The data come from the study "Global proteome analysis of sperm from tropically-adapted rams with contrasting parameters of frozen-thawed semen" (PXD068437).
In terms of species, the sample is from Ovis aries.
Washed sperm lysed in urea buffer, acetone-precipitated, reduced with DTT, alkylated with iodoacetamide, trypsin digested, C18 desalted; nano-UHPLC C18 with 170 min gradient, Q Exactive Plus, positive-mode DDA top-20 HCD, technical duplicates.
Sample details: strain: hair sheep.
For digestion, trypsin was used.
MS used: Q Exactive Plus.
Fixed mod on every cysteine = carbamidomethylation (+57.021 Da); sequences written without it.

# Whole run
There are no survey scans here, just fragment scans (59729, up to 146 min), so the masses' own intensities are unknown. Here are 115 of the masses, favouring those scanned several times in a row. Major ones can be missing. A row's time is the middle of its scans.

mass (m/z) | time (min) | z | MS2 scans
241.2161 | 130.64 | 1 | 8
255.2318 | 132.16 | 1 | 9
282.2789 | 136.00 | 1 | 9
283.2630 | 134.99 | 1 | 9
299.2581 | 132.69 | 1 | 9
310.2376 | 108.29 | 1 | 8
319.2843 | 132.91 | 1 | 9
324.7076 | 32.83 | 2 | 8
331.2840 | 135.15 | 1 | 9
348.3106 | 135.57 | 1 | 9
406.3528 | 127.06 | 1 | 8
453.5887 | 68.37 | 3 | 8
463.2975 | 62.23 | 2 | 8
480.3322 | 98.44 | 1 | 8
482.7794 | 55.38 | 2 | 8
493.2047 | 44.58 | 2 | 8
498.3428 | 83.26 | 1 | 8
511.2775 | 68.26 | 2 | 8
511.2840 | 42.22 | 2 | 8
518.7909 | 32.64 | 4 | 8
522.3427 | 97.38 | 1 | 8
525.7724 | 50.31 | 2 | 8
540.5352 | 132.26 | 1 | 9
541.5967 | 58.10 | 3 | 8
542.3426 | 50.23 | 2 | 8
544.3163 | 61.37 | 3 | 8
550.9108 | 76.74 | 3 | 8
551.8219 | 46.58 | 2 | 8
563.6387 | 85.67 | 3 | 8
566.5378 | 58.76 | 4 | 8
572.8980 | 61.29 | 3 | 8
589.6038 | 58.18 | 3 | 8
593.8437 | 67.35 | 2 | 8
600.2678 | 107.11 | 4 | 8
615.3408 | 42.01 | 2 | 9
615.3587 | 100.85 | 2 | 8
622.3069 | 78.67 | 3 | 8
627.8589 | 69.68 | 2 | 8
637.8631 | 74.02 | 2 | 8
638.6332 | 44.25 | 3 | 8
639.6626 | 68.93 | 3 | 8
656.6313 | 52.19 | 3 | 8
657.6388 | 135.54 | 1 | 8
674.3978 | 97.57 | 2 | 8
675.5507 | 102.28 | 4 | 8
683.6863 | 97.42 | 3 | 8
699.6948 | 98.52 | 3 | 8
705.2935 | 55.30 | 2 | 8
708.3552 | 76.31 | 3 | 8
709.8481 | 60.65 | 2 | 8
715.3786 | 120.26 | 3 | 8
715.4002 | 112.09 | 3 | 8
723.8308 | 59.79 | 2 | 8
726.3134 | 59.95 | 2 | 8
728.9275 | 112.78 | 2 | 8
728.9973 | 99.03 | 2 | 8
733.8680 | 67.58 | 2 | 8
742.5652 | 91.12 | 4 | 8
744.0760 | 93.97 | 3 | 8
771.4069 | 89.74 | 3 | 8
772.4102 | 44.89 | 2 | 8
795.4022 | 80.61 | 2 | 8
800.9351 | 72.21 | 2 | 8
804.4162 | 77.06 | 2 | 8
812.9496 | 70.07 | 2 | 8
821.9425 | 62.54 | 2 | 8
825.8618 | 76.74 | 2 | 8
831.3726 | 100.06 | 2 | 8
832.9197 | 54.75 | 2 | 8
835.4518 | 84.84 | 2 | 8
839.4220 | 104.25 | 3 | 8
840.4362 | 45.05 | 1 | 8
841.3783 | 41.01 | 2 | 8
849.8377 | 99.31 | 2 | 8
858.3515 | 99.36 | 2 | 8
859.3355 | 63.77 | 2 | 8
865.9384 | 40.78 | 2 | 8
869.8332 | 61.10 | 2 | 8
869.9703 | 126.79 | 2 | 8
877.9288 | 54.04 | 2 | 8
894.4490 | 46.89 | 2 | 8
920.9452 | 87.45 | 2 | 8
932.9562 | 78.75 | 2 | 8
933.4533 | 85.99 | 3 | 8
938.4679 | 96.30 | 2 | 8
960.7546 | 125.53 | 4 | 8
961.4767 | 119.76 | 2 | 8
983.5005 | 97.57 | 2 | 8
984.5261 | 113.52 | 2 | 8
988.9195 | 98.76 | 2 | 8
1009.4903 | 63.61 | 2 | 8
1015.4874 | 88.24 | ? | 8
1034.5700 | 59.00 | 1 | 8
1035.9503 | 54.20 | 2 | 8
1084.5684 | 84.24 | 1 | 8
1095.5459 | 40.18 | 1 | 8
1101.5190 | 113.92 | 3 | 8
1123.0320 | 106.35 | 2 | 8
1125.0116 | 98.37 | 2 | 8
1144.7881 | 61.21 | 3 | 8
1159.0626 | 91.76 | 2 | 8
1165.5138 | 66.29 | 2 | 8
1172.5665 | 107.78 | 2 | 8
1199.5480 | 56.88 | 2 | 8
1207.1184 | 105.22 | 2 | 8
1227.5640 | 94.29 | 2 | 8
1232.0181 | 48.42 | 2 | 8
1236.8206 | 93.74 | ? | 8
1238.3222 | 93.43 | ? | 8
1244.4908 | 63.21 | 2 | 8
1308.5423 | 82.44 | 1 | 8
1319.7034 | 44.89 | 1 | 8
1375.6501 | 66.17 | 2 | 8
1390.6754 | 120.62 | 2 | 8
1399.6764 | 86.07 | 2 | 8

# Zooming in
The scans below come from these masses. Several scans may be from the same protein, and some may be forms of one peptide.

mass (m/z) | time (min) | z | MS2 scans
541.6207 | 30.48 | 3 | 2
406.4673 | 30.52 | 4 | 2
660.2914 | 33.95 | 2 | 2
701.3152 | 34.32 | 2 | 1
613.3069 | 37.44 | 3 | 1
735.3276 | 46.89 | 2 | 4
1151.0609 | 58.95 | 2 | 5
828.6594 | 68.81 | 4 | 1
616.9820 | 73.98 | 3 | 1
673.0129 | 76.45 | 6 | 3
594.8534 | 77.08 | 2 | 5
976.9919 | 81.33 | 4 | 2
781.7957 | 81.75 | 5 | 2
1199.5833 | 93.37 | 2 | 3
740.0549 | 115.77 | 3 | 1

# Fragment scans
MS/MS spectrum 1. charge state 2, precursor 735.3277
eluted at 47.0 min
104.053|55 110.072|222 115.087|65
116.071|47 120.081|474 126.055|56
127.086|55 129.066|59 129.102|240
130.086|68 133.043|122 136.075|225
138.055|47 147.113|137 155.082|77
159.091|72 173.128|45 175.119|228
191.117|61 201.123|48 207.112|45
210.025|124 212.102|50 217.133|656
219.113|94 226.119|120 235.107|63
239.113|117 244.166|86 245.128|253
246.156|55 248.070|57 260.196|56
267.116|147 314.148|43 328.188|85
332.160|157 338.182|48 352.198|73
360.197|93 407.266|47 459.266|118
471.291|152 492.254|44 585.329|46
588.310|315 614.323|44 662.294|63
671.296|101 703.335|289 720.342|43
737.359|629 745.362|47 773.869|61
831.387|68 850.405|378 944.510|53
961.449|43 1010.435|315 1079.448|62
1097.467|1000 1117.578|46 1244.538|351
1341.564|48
Assigned peaks: 175.119 y(1) +R, 246.156 y(2) +A, 360.197 y(3) +N, 459.266 y(4) +V, 588.310 y(5) +E, 703.335 y(6) +D, 850.405 y(7) +F, 1010.435 y(8) +C, 1097.467 y(9) +S, 1244.538 y(10) +F, 671.296 y(11)^2 +P, 129.066 b(2) +GA, 226.119 b(3) +P, 1079.448 y(9)-H2O, 662.294 y(11)-H2O^2, 207.112 internal FS-CO, 217.133 internal PF-CO, 235.107 internal FS, 245.128 internal PF, 248.070 internal SC, 314.148 internal PFS-H2O, 332.160 internal PFS, 120.081 imm F, 133.043 imm C(cam)
Hits:
  GAPFSCFDEVNAR (very strong)

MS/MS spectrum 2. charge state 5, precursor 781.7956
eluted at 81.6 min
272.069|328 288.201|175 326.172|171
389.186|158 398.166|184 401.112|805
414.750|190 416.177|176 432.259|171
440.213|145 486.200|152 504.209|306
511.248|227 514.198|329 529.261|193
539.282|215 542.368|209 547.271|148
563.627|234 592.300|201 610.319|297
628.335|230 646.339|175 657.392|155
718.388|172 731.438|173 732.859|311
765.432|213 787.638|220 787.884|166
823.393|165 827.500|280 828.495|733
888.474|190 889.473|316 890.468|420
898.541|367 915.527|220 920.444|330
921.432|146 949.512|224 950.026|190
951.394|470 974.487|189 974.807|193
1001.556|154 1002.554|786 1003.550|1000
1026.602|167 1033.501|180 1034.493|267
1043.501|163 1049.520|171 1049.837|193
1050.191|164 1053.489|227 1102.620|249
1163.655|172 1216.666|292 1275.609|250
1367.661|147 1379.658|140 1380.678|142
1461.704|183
Assigned peaks: 542.368 y(5), 657.392 y(6) +D, 827.500 y(8) +AV, 898.541 y(9) +A, 1026.602 y(10) +Q, 1163.655 y(11) +H, 949.512 y(17)^2, 974.487 y(26)^3, 1049.520 y(28)^3 +PQ, 646.339 b(7), 1216.666 y(12)-H2O, 628.335 b(7)-H2O
Hits:
  IVSTTSGIPQYDTDEDTAIFKMWAAHQAAVDVAKPK (strong)

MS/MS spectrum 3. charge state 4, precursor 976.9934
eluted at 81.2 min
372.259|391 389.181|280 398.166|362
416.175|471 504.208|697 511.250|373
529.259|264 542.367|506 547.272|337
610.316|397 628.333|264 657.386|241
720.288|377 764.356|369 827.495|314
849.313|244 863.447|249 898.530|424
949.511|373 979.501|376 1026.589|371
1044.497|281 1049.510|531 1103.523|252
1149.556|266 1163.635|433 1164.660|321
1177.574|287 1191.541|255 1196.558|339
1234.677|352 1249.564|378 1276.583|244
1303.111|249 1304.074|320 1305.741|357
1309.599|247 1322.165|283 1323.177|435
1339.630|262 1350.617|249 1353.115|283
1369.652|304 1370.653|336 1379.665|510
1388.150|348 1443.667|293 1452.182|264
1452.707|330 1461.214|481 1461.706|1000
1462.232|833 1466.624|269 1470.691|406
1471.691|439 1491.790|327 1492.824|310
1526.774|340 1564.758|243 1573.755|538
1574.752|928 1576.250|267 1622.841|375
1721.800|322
The same neutral mass as scan 2, at another charge and at about the same time. Shared peaks include that scan's y(5), y(6), y(8), y(9), y(10), y(11), y(17)^2 and y(28)^3.
Assigned peaks: 372.259 y(3) +KPK, 542.367 y(5) +VA, 657.386 y(6) +D, 827.495 y(8) +AV, 898.530 y(9) +A, 1026.589 y(10) +Q, 1163.635 y(11) +H, 1234.677 y(12) +A, 1305.741 y(13) +A, 1491.790 y(14) +W, 1622.841 y(15) +M, 949.511 y(17)^2 +FK, 1322.165 y(24)^2, 1379.665 y(25)^2 +D, 1461.214 y(26)^2 +Y, 1573.755 y(28)^2 +PQ, 1049.510 y(28)^3, 1370.653 y(25)-H2O^2, 1452.182 y(26)-H2O^2, 1452.707 y(26)-NH3^2, 1564.758 y(28)-H2O^2, 628.333 b(7)-H2O, 389.181 internal PQY, 504.208 internal PQYD, 1461.706 y(26)^2 M+1
Hits:
  IVSTTSGIPQYDTDEDTAIFKMWAAHQAAVDVAKPK (strong)

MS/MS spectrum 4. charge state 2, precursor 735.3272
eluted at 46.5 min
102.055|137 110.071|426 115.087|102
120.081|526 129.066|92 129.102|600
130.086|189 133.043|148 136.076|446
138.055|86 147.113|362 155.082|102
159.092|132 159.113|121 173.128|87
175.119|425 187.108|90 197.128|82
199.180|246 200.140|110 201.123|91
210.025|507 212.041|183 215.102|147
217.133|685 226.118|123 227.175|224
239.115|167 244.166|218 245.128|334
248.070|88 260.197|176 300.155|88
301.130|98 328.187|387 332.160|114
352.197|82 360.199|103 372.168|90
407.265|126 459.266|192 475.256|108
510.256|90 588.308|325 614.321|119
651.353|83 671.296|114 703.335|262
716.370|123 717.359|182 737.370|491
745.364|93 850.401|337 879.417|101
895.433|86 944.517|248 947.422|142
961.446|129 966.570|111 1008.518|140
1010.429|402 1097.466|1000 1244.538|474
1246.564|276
The same precursor as scan 1 and at about the same time. Shared peaks include that scan's y(4), y(5), y(6), y(7), y(8), y(9), y(10) and y(11)^2.
Assigned peaks: 175.119 y(1) +R, 360.199 y(3) +NA, 459.266 y(4) +V, 588.308 y(5) +E, 703.335 y(6) +D, 850.401 y(7) +F, 1010.429 y(8) +C, 1097.466 y(9) +S, 1244.538 y(10) +F, 671.296 y(11)^2 +P, 129.066 b(2) +GA, 226.118 b(3) +P, 332.160 internal PFS, 102.055 imm E, 120.081 imm F, 133.043 imm C(cam)
Hits:
  GAPFSCFDEVNAR (very strong)

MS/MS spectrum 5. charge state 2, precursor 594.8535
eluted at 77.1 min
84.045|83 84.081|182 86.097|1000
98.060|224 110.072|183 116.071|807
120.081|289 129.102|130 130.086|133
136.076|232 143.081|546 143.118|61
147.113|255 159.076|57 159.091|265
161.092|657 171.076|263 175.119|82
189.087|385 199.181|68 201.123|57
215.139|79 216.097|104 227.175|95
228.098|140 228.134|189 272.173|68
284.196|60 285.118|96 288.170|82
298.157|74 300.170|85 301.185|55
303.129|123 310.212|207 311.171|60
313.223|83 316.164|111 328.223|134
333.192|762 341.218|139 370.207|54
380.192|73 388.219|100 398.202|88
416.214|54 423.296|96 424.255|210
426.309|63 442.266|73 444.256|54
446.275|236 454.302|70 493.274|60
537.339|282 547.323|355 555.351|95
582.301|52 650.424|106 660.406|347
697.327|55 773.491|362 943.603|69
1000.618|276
Assigned peaks: 147.113 y(1) +K, 333.192 y(2) +W, 446.275 y(3) +I, 547.323 y(4) +T, 660.406 y(5) +L, 773.491 y(6) +L, 943.603 y(8) +GL, 1000.618 y(9) +G, 189.087 b(2) +ST, 303.129 b(4) +GG, 416.214 b(5) +L, 129.102 y(1)-H2O, 130.086 y(1)-NH3, 316.164 y(2)-NH3, 171.076 b(2)-H2O, 228.098 b(3)-H2O, 285.118 b(4)-H2O, 398.202 b(5)-H2O, 161.092 a(2), 388.219 a(5), 159.076 internal TG, 199.181 internal LL-CO, 215.139 internal LT, 216.097 internal TGG, 227.175 internal LL, 228.134 internal GGL, 272.173 internal IW-CO, 284.196 internal GLL, 300.170 internal IW, 310.212 internal LLT-H2O, 328.223 internal LLT, 341.218 internal GGLL, 84.081 imm K-NH3, 86.097 imm L/I, 159.091 imm W
Hits:
  STGGLLLTIWK (very strong)

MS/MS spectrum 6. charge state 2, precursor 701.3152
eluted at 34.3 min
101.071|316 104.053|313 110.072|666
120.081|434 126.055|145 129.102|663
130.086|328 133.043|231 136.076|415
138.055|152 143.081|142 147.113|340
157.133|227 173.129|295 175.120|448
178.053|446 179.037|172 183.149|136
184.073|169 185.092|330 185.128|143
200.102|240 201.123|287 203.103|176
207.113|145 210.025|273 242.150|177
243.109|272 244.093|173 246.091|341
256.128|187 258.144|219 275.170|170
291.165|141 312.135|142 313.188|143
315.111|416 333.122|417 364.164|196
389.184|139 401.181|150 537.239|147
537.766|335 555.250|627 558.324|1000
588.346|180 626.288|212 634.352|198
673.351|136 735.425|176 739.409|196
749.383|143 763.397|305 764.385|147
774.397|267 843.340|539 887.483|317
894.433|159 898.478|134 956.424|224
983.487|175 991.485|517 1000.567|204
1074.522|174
Assigned peaks: 243.109 y(2) +HS, 555.250 y(5) +PSQ, 626.288 y(6) +A, 843.340 y(8) +GC, 956.424 y(9) +L, 246.091 b(2) +MN, 333.122 b(3) +S, 537.239 y(5)-H2O, 315.111 b(3)-H2O, 256.128 internal APS, 101.071 imm Q, 104.053 imm M, 110.072 imm H, 133.043 imm C(cam)
Hits:
  MNSLLGCAPSQHS (very strong)
Likely co-fragmented peptide: TTAQLLTDPSVQK (2+, m/z 701.38): 147.113 y(1), 203.103 b(2), 275.170 y(2), 558.324 y(5), 673.351 y(6), 774.397 y(7), 887.483 y(8), 1000.567 y(9)

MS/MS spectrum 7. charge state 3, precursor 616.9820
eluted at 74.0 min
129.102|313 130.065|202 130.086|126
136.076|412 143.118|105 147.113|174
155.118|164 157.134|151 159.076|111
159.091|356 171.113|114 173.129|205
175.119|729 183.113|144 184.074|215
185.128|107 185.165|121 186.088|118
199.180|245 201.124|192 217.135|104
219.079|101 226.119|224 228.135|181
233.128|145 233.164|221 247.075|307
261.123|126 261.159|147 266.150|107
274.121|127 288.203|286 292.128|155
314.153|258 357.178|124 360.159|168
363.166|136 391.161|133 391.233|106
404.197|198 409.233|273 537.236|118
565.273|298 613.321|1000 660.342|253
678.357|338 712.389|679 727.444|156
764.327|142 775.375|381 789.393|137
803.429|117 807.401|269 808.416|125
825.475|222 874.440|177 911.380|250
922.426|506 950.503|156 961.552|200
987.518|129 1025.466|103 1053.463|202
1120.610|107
Assigned peaks: 175.119 y(1) +R, 409.233 y(3) +PH, 613.321 y(5) +GF, 712.389 y(6) +V, 825.475 y(7) +L, 261.123 b(2) +PY, 537.236 b(4) +FE, 911.380 b(8), 764.327 b(7)-H2O, 233.128 a(2), 136.076 imm Y
Hits:
  PYFESSAELLVGFPHR (very strong)

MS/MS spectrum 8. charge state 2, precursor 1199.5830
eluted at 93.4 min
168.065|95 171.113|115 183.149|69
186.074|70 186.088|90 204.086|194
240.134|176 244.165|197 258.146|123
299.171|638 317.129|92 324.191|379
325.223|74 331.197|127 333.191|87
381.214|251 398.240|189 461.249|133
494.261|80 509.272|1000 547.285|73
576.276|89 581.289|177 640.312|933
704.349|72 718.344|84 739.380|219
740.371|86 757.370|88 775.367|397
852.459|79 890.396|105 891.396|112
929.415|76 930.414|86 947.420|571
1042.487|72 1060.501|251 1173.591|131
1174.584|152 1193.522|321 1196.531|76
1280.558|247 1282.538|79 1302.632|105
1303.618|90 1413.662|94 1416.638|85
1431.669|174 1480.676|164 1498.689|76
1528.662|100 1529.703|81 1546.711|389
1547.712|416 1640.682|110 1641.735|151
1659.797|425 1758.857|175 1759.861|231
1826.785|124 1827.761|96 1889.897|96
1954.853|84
Assigned peaks: 244.165 y(2) +PK, 331.197 y(3) +S, 494.261 y(4) +Y, 581.289 y(5) +S, 718.344 y(6) +H, 775.367 y(7) +G, 890.396 y(8) +D, 947.420 y(9) +G, 1060.501 y(10) +L, 1173.591 y(11) +L, 1302.632 y(12) +E, 1431.669 y(13) +E, 1546.711 y(14) +D, 1659.797 y(15) +I, 1758.857 y(16) +V, 1889.897 y(17) +M, 324.191 b(3) +(-17.03)-QVL, 381.214 b(4) +G, 509.272 b(5) +Q, 640.312 b(6) +M, 739.380 b(7) +V, 852.459 b(8) +I, 757.370 y(7)-H2O, 929.415 y(9)-H2O, 1042.487 y(10)-H2O, 1413.662 y(13)-H2O, 171.113 internal LG, 186.088 internal GQ, 299.171 internal LGQ, 317.129 internal GQM, 398.240 internal VLGQ, 891.396 y(8) M+1, 930.414 y(9)-H2O M+1, 1174.584 y(11) M+1, 1547.712 y(14) M+1, 1759.861 y(16) M+1
Hits:
  (-17.03)-QVLGQMVIDEELLGDGHSYSPK (very strong)

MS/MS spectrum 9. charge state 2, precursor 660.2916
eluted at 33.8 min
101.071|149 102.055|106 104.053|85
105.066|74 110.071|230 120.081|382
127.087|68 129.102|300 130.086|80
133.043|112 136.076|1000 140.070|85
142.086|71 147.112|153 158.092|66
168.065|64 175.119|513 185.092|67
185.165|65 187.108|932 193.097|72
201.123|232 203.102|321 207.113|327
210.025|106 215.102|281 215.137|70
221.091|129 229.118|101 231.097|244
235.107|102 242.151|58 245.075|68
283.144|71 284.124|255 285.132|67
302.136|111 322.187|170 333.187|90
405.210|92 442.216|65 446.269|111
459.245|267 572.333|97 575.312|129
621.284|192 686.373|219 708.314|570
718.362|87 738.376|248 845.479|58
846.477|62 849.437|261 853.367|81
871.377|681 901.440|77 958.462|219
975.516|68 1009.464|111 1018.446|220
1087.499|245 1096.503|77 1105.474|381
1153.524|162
Assigned peaks: 175.119 y(1) +R, 405.210 y(3) +TE, 621.284 y(5) +SE, 708.314 y(6) +S, 871.377 y(7) +Y, 1018.446 y(8) +F, 1105.474 y(9) +S, 215.102 b(2) +DV, 302.136 b(3) +S, 158.092 y(1)-NH3, 853.367 y(7)-H2O, 284.124 b(3)-H2O, 187.108 a(2), 207.113 internal SF-CO, 235.107 internal SF, 102.055 imm E, 120.081 imm F, 136.076 imm Y
Hits:
  DVSFYSSETER (very strong)
Likely co-fragmented peptide: TEEGYYEITGR (2+, m/z 659.30): 231.097 b(2), 333.187 y(3), 446.269 y(4), 575.312 y(5), 738.376 y(6), 901.440 y(7), 958.462 y(8), 1087.499 y(9)

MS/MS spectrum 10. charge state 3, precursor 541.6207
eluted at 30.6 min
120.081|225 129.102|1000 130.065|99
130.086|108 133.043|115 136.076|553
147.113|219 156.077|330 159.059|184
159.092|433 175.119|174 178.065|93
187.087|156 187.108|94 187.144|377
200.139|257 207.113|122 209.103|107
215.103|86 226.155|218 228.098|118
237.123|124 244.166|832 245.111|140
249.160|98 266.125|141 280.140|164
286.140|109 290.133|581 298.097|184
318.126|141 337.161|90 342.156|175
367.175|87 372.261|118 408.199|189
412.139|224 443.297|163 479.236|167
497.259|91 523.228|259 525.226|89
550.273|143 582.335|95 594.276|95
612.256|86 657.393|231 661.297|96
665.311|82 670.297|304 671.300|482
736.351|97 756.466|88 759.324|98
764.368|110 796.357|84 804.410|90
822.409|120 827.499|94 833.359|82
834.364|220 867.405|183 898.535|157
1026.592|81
Compared with scan 2, this peptide measures about 2282.10 Da lighter. Recurring here: scan 2's y(6), y(8), y(9) and y(10).
Assigned peaks: 147.113 y(1) +K, 244.166 y(2) +P, 372.261 y(3) +K, 443.297 y(4) +A, 657.393 y(6) +DV, 756.466 y(7) +V, 827.499 y(8) +A, 898.535 y(9) +A, 1026.592 y(10) +Q, 582.335 y(11)^2 +H, 318.126 b(2) +MW, 796.357 b(7), 129.102 y(1)-H2O, 130.086 y(1)-NH3, 226.155 y(2)-H2O, 290.133 a(2), 280.140 internal AAH, 286.140 internal AVD, 337.161 internal AHQ, 408.199 internal AAHQ, 159.092 imm W
Hits:
  MWAAHQAAVDVAKPK (very strong)

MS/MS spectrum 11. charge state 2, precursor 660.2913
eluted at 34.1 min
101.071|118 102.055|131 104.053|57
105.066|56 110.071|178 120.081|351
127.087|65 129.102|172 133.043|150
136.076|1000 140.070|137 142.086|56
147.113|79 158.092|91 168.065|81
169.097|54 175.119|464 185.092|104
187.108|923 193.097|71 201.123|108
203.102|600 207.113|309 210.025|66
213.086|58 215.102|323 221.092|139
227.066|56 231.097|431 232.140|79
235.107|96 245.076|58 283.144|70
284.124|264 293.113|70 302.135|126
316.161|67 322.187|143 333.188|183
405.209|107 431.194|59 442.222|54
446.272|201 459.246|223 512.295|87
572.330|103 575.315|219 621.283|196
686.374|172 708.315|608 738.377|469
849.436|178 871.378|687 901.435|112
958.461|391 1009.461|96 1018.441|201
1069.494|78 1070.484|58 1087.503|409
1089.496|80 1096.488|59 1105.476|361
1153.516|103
Same precursor as scan 9 and at about the same time. Recurring here: scan 9's b(3), y(1), y(3), y(5), y(6), y(7), y(8) and y(9).
Assigned peaks: 175.119 y(1) +R, 405.209 y(3) +TE, 621.283 y(5) +SE, 708.315 y(6) +S, 871.378 y(7) +Y, 1018.441 y(8) +F, 1105.476 y(9) +S, 215.102 b(2) +DV, 302.135 b(3) +S, 158.092 y(1)-NH3, 284.124 b(3)-H2O, 431.194 b(4)-H2O, 187.108 a(2), 207.113 internal SF-CO, 235.107 internal SF, 102.055 imm E, 120.081 imm F, 136.076 imm Y
Hits:
  DVSFYSSETER (very strong)
Likely co-fragmented peptide: TEEGYYEITGR (2+, m/z 659.30): 231.097 b(2), 232.140 y(2), 333.188 y(3), 446.272 y(4), 575.315 y(5), 738.377 y(6), 901.435 y(7), 958.461 y(8), 1087.503 y(9)

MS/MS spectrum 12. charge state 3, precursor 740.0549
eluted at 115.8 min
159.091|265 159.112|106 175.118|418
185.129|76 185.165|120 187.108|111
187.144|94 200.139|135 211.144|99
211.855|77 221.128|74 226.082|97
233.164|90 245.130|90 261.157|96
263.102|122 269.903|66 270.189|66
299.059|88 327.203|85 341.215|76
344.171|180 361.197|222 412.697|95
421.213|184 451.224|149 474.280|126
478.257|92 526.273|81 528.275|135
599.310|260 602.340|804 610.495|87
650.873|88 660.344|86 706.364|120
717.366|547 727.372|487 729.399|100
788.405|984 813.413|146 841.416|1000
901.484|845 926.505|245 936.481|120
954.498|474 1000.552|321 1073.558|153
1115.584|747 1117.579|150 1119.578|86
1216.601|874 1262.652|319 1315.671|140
Assigned peaks: no ion series assigned
Hits: none found
Part of the spectrum fits: LREEAQNLFDVLADQLWR (3+, m/z 739.39): 175.118 y(1), 361.197 y(2), 474.280 y(3), 528.275 b(4), 602.340 y(4), 717.366 y(5), 727.372 b(6), 788.405 y(6), 841.416 b(7), 901.484 y(7), 954.498 b(8), 1000.552 y(8), 1115.584 y(9), 1216.601 b(10), 1262.652 y(10), 1315.671 b(11)

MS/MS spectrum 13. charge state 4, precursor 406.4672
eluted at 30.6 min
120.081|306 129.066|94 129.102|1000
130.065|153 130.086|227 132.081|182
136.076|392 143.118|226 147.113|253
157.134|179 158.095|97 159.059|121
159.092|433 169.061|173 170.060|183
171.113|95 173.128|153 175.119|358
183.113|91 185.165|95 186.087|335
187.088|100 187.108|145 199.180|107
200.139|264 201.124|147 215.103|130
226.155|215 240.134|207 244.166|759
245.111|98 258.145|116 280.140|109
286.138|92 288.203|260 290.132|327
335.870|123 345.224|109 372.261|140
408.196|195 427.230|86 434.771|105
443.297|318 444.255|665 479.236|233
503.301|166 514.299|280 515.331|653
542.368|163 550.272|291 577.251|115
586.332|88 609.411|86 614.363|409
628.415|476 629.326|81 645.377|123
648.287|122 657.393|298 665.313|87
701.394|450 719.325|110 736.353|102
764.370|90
Same neutral mass as scan 10, in a different charge state and at about the same time. Recurring here: that scan's y(1), y(2), y(3), y(4) and y(6).
Assigned peaks: 147.113 y(1) +K, 244.166 y(2) +P, 372.261 y(3) +K, 443.297 y(4) +A, 542.368 y(5) +V, 657.393 y(6) +D, 129.102 y(1)-H2O, 130.086 y(1)-NH3, 226.155 y(2)-H2O, 290.132 a(2), 280.140 internal AAH, 286.138 internal AVD, 408.196 internal AAHQ, 159.092 imm W
Hits:
  MWAAHQAAVDVAKPK (strong)

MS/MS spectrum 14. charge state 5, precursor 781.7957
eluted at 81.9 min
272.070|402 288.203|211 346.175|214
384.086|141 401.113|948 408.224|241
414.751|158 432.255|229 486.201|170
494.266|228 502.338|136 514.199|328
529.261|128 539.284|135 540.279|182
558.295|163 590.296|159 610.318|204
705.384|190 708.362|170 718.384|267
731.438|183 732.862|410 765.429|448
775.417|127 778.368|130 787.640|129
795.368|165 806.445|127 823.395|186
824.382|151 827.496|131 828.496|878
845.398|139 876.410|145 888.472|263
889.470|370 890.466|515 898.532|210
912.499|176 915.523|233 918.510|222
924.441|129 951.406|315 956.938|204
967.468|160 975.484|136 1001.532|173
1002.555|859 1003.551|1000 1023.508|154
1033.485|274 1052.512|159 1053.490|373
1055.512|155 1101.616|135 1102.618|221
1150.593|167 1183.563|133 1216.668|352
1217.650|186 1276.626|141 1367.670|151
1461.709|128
Assigned peaks: 827.496 y(8), 898.532 y(9) +A, 1216.668 y(12)-H2O, 1217.650 y(12)-NH3
Hits:
  IVSTTSGIPQYDTDEDTAIFKMWAAHQAAVDVAKPK (weak)

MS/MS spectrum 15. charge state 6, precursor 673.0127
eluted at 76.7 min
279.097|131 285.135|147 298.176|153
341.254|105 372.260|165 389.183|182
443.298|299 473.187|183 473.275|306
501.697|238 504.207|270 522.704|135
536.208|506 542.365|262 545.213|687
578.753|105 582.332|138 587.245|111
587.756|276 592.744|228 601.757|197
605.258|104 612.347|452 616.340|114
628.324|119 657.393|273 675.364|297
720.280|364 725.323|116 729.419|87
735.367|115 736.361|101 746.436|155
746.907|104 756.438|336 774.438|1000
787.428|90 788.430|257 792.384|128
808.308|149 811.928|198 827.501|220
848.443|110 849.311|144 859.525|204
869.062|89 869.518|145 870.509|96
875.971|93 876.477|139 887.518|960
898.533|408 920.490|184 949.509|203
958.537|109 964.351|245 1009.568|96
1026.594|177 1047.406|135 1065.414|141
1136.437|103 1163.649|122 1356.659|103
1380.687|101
Compared with scan 3, this peptide measures about 128.09 Da heavier. Recurring here: scan 3's y(3), y(5), y(6), y(8), y(9), y(10), y(11) and y(17)^2.
Assigned peaks: 372.260 y(3) +KPK, 443.298 y(4) +A, 542.365 y(5) +V, 657.393 y(6) +D, 827.501 y(8) +AV, 898.533 y(9) +A, 1026.594 y(10) +Q, 1163.649 y(11) +H, 582.332 y(11)^2, 811.928 y(15)^2, 875.971 y(16)^2 +K, 949.509 y(17)^2 +F, 341.254 b(3) +KIV, 774.438 b(8), 887.518 b(9) +I, 1009.568 y(10)-NH3, 869.518 b(9)-H2O, 746.436 a(8), 859.525 a(9), 389.183 internal PQY, 504.207 internal PQYD, 605.258 internal PQYDT, 720.280 internal PQYDTD, 876.477 y(16)^2 M+1
Hits:
  KIVSTTSGIPQYDTDEDTAIFKMWAAHQAAVDVAKPK (strong)

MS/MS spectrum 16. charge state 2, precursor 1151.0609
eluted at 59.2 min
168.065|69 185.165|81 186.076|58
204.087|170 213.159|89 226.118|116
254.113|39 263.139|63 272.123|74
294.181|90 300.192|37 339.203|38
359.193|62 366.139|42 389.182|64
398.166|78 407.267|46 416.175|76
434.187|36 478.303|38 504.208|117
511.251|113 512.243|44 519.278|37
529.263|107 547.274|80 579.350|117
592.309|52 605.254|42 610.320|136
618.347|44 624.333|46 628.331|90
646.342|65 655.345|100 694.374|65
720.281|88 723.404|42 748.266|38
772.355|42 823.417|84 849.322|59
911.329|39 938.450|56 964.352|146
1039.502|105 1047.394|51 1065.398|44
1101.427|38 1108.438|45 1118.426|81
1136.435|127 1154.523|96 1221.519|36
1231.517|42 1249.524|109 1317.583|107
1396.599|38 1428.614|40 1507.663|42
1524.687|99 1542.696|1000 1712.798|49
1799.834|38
Assigned peaks: 294.181 y(2) +FK, 407.267 y(3) +I, 478.303 y(4) +A, 579.350 y(5) +T, 694.374 y(6) +D, 823.417 y(7) +E, 938.450 y(8) +D, 1039.502 y(9) +T, 1154.523 y(10) +D, 1317.583 y(11) +Y, 1542.696 y(13) +PQ, 1712.798 y(15) +GI, 1799.834 y(16) +S, 213.159 b(2) +IV, 300.192 b(3) +S, 646.342 b(7), 1428.614 y(12)-NH3, 1524.687 y(13)-H2O, 628.331 b(7)-H2O, 185.165 a(2), 618.347 a(7), 226.118 internal PQ, 339.203 internal IPQ, 359.193 internal TSGI, 389.182 internal PQY, 504.208 internal PQYD, 605.254 internal PQYDT, 720.281 internal PQYDTD
Hits:
  IVSTTSGIPQYDTDEDTAIFK (very strong)

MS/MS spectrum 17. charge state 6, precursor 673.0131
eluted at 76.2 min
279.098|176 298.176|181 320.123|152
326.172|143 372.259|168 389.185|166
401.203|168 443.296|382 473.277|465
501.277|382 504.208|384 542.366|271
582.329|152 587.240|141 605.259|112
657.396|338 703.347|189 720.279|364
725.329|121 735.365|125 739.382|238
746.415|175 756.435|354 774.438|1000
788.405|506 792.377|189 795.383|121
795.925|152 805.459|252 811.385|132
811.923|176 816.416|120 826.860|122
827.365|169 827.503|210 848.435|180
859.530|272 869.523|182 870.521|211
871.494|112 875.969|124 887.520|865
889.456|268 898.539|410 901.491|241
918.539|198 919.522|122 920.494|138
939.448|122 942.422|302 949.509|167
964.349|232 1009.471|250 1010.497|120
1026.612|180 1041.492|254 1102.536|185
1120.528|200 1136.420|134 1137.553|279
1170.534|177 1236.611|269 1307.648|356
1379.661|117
The same precursor as scan 15 and at about the same time. Recurring here: scan 15's y(6), y(8), y(9), y(10), y(11)^2, y(15)^2, y(16)^2 and y(17)^2.
Assigned peaks: 372.259 y(3) +KPK, 443.296 y(4) +A, 542.366 y(5) +V, 657.396 y(6) +D, 827.503 y(8) +AV, 898.539 y(9) +A, 1026.612 y(10) +Q, 582.329 y(11)^2 +H, 746.415 y(14)^2 +WAA, 811.923 y(15)^2 +M, 875.969 y(16)^2 +K, 949.509 y(17)^2 +F, 1379.661 y(25)^2, 774.438 b(8), 887.520 b(9) +I, 756.435 b(8)-H2O, 869.523 b(9)-H2O, 795.383 b(15)-NH3^2, 859.530 a(9), 389.185 internal PQY, 401.203 internal DTAI, 504.208 internal PQYD, 605.259 internal PQYDT
Hits:
  KIVSTTSGIPQYDTDEDTAIFKMWAAHQAAVDVAKPK (strong)

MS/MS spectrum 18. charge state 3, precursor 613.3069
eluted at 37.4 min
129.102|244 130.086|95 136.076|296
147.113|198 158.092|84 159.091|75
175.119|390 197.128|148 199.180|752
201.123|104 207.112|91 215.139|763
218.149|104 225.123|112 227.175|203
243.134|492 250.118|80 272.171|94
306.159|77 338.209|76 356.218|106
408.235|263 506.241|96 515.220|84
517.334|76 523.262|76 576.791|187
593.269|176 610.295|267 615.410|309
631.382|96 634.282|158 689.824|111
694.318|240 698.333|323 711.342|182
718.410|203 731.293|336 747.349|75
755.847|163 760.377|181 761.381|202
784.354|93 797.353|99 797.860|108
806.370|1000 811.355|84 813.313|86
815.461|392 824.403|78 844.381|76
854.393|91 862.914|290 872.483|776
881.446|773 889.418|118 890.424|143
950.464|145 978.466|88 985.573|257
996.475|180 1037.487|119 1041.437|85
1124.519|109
Assigned peaks: 175.119 y(1) +R, 523.262 y(4) +NFS, 610.295 y(5) +S, 711.342 y(6) +T, 881.446 y(8) +GL, 996.475 y(9) +N(+0.98), 576.791 y(10)^2 +R, 698.333 y(12)^2 +QD, 755.847 y(13)^2 +D, 806.370 y(14)^2 +T, 862.914 y(15)^2 +L, 227.175 b(2) +LL, 158.092 y(1)-NH3, 593.269 y(5)-NH3, 694.318 y(6)-NH3, 978.466 y(9)-H2O, 689.824 y(12)-NH3^2, 797.860 y(14)-NH3^2, 854.393 y(15)-NH3^2, 199.180 a(2), 197.128 internal LT-H2O, 215.139 internal LT, 515.220 internal DQDR
Hits:
  LLTDQDRN(+0.98)GLTSNFSR (very strong)

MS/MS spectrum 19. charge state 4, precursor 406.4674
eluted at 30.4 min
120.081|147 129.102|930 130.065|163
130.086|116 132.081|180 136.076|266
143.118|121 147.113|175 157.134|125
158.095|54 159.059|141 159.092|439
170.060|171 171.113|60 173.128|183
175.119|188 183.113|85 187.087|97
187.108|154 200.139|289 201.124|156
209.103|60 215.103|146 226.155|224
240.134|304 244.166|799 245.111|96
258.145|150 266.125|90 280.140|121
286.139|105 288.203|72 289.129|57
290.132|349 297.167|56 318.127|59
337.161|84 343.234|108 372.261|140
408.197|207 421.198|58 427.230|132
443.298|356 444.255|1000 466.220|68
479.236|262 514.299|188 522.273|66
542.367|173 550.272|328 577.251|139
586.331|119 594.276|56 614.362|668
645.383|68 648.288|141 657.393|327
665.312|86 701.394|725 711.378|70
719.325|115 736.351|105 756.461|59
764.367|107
The same neutral mass as scan 10, at another charge and at about the same time. Recurring here: that scan's b(2), y(1), y(2), y(3), y(4), y(6) and y(7).
Assigned peaks: 147.113 y(1) +K, 244.166 y(2) +P, 372.261 y(3) +K, 443.298 y(4) +A, 542.367 y(5) +V, 657.393 y(6) +D, 756.461 y(7) +V, 318.127 b(2) +MW, 129.102 y(1)-H2O, 130.086 y(1)-NH3, 226.155 y(2)-H2O, 290.132 a(2), 280.140 internal AAH, 286.139 internal AVD, 337.161 internal AHQ, 408.197 internal AAHQ, 466.220 internal WAAH, 159.092 imm W
Hits:
  MWAAHQAAVDVAKPK (very strong)

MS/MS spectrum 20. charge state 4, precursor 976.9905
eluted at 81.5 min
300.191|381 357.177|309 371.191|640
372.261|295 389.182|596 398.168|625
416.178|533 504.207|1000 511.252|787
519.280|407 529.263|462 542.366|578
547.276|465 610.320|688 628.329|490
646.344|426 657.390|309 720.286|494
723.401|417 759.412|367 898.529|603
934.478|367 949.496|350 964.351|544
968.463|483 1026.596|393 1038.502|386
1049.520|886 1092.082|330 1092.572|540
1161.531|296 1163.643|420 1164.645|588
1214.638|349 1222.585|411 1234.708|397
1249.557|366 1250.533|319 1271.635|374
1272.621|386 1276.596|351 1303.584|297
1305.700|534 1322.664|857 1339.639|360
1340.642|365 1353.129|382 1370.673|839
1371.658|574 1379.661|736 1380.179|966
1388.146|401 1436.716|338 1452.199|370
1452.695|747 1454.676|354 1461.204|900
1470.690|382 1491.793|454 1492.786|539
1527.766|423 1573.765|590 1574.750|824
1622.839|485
The same neutral mass as scan 2, at another charge and at about the same time. The peaks in common include that scan's b(7), y(5), y(6), y(9), y(10), y(11), y(17)^2 and y(28)^3.
Assigned peaks: 372.261 y(3) +KPK, 542.366 y(5) +VA, 657.390 y(6) +D, 898.529 y(9) +AAV, 1026.596 y(10) +Q, 1163.643 y(11) +H, 1234.708 y(12) +A, 1491.793 y(14) +WA, 1622.839 y(15) +M, 949.496 y(17)^2 +FK, 1092.082 y(20)^2 +TAI, 1271.635 y(23)^2 +DED, 1379.661 y(25)^2 +DT, 1461.204 y(26)^2 +Y, 1573.765 y(28)^2 +PQ, 1049.520 y(28)^3, 300.191 b(3) +IVS, 646.344 b(7), 759.412 b(8) +I, 1371.658 b(25)^2, 1370.673 y(25)-H2O^2, 1452.199 y(26)-H2O^2, 1452.695 y(26)-NH3^2, 628.329 b(7)-H2O, 357.177 internal AAVD, 389.182 internal PQY, 504.207 internal PQYD, 1164.645 y(11) M+1, 1492.786 y(14) M+1
Hits:
  IVSTTSGIPQYDTDEDTAIFKMWAAHQAAVDVAKPK (strong)

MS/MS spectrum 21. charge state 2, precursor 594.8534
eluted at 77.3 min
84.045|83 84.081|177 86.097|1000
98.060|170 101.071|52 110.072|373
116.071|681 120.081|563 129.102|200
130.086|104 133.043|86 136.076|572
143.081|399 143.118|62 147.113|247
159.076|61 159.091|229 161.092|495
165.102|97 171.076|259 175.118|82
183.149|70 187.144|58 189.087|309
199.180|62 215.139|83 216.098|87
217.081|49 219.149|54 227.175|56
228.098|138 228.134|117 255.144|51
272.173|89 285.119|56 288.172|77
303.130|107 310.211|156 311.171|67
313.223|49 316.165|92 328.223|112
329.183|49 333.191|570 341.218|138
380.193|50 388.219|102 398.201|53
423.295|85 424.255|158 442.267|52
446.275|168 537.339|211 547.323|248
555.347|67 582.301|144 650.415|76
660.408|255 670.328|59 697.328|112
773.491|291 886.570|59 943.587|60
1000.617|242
The same precursor as scan 5 and at about the same time. Recurring here: that scan's y(1), y(2), y(3), y(4), y(5), y(6), y(8) and y(9).
Assigned peaks: 147.113 y(1) +K, 333.191 y(2) +W, 446.275 y(3) +I, 547.323 y(4) +T, 660.408 y(5) +L, 773.491 y(6) +L, 886.570 y(7) +L, 943.587 y(8) +G, 1000.617 y(9) +G, 189.087 b(2) +ST, 303.130 b(4) +GG, 129.102 y(1)-H2O, 130.086 y(1)-NH3, 316.165 y(2)-NH3, 171.076 b(2)-H2O, 228.098 b(3)-H2O, 285.119 b(4)-H2O, 398.201 b(5)-H2O, 161.092 a(2), 159.076 internal TG, 187.144 internal LT-CO, 199.180 internal LL-CO, 215.139 internal LT, 216.098 internal TGG, 227.175 internal LL, 228.134 internal GGL, 310.211 internal LLT-H2O, 328.223 internal LLT, 329.183 internal TGGL, 341.218 internal GGLL, 84.081 imm K-NH3, 86.097 imm L/I, 159.091 imm W
Hits:
  STGGLLLTIWK (very strong)

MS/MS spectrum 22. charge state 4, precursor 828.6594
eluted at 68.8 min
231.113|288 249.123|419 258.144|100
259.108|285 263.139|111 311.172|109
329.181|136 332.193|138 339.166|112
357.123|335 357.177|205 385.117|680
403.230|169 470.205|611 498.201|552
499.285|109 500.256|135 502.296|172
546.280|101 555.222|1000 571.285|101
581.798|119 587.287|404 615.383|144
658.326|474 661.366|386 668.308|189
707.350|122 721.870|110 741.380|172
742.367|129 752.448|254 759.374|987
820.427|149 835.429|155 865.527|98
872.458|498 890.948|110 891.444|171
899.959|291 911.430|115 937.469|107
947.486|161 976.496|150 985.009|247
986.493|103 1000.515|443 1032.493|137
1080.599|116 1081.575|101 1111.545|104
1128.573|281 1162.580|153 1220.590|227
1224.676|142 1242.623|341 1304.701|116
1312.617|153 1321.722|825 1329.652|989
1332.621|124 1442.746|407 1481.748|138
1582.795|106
Assigned peaks: 332.193 y(3) +GQK, 403.230 y(4) +A, 502.296 y(5) +V, 615.383 y(6) +I, 752.448 y(7) +H, 865.527 y(8) +L, 1080.599 y(10) +SQ, 1224.676 y(12) +GS, 1321.722 y(13) +P, 661.366 y(13)^2, 1481.748 y(14) +C, 741.380 y(14)^2, 1582.795 y(15) +T, 258.144 y(2)-NH3, 1304.701 y(13)-NH3, 259.108 b(2)-H2O, 249.123 a(2), 311.172 internal SQL-H2O, 329.181 internal SQL, 357.177 internal VDAA
Hits:
  EFGSPQGVSLHSVDAAFTCPGSSQLHIVAGQK (strong)

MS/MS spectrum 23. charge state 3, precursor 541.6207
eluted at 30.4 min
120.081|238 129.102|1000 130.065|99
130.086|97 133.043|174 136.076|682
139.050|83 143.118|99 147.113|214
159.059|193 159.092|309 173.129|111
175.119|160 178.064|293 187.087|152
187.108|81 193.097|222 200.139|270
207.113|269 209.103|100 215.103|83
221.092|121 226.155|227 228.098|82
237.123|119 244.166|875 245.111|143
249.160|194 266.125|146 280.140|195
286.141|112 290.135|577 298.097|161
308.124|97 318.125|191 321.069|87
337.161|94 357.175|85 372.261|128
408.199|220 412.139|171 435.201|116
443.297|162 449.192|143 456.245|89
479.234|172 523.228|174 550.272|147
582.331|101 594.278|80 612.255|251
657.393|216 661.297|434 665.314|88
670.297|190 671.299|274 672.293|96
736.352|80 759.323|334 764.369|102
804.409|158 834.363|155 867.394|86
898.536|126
The same precursor as scan 10 and at about the same time. The peaks in common include scan 10's b(2), y(1), y(2), y(3), y(4), y(6), y(9) and y(11)^2.
Assigned peaks: 147.113 y(1) +K, 244.166 y(2) +P, 372.261 y(3) +K, 443.297 y(4) +A, 657.393 y(6) +DV, 898.536 y(9) +AAV, 582.331 y(11)^2 +HQ, 318.125 b(2) +MW, 867.394 b(8), 129.102 y(1)-H2O, 130.086 y(1)-NH3, 226.155 y(2)-H2O, 290.135 a(2), 280.140 internal AAH, 286.141 internal AVD, 337.161 internal AHQ, 357.175 internal AAVD, 408.199 internal AAHQ, 159.092 imm W
Hits:
  MWAAHQAAVDVAKPK (very strong)

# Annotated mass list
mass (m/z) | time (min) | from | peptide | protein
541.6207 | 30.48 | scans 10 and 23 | MWAAHQAAVDVAKPK | Uncharacterized protein (A0AC11DZQ5)
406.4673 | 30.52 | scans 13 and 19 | MWAAHQAAVDVAKPK | Uncharacterized protein (A0AC11DZQ5)
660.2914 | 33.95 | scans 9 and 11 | DVSFYSSETER | Uncharacterized protein (A0AC11DZQ5)
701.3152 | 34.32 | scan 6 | MNSLLGCAPSQHS | HPX
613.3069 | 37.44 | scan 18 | LLTDQDRN(+0.98)GLTSNFSR | Uncharacterized protein (A0AC11DZQ5)
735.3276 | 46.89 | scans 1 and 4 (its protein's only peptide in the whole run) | GAPFSCFDEVNAR | Uncharacterized protein (A0A835ZH55) (rests on one peptide)
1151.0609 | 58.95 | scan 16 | IVSTTSGIPQYDTDEDTAIFK | Uncharacterized protein (A0AC11DZQ5)
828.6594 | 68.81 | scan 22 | EFGSPQGVSLHSVDAAFTCPGSSQLHIVAGQK | HPX
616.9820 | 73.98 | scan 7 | PYFESSAELLVGFPHR | Uncharacterized protein (A0AC11DZQ5)
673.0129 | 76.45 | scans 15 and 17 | KIVSTTSGIPQYDTDEDTAIFKMWAAHQAAVDVAKPK | Uncharacterized protein (A0AC11DZQ5)
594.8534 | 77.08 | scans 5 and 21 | STGGLLLTIWK | Uncharacterized protein (A0AC11DZQ5)
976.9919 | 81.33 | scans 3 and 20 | IVSTTSGIPQYDTDEDTAIFKMWAAHQAAVDVAKPK | Uncharacterized protein (A0AC11DZQ5)
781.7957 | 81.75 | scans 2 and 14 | IVSTTSGIPQYDTDEDTAIFKMWAAHQAAVDVAKPK | Uncharacterized protein (A0AC11DZQ5)
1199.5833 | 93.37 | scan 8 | (-17.03)-QVLGQMVIDEELLGDGHSYSPK | PSMB4
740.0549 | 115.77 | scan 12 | unknown | -

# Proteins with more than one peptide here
- Scans 2, 3, 5, 7, 9, 10, 11, 13, 15, 16, 17, 18, 19, 20, 21 and 23: 8 peptides of Uncharacterized protein (A0AC11DZQ5). These scans cover residues 202-238, 241-251, 271-302 and 320-330 of its 355 residues. Scan 14 may belong here too.
- Scans 6 and 22: 2 peptides of Hemopexin (HPX, A0AC11BH07). These scans cover residues 341-372 and 447-459 of its 459 residues.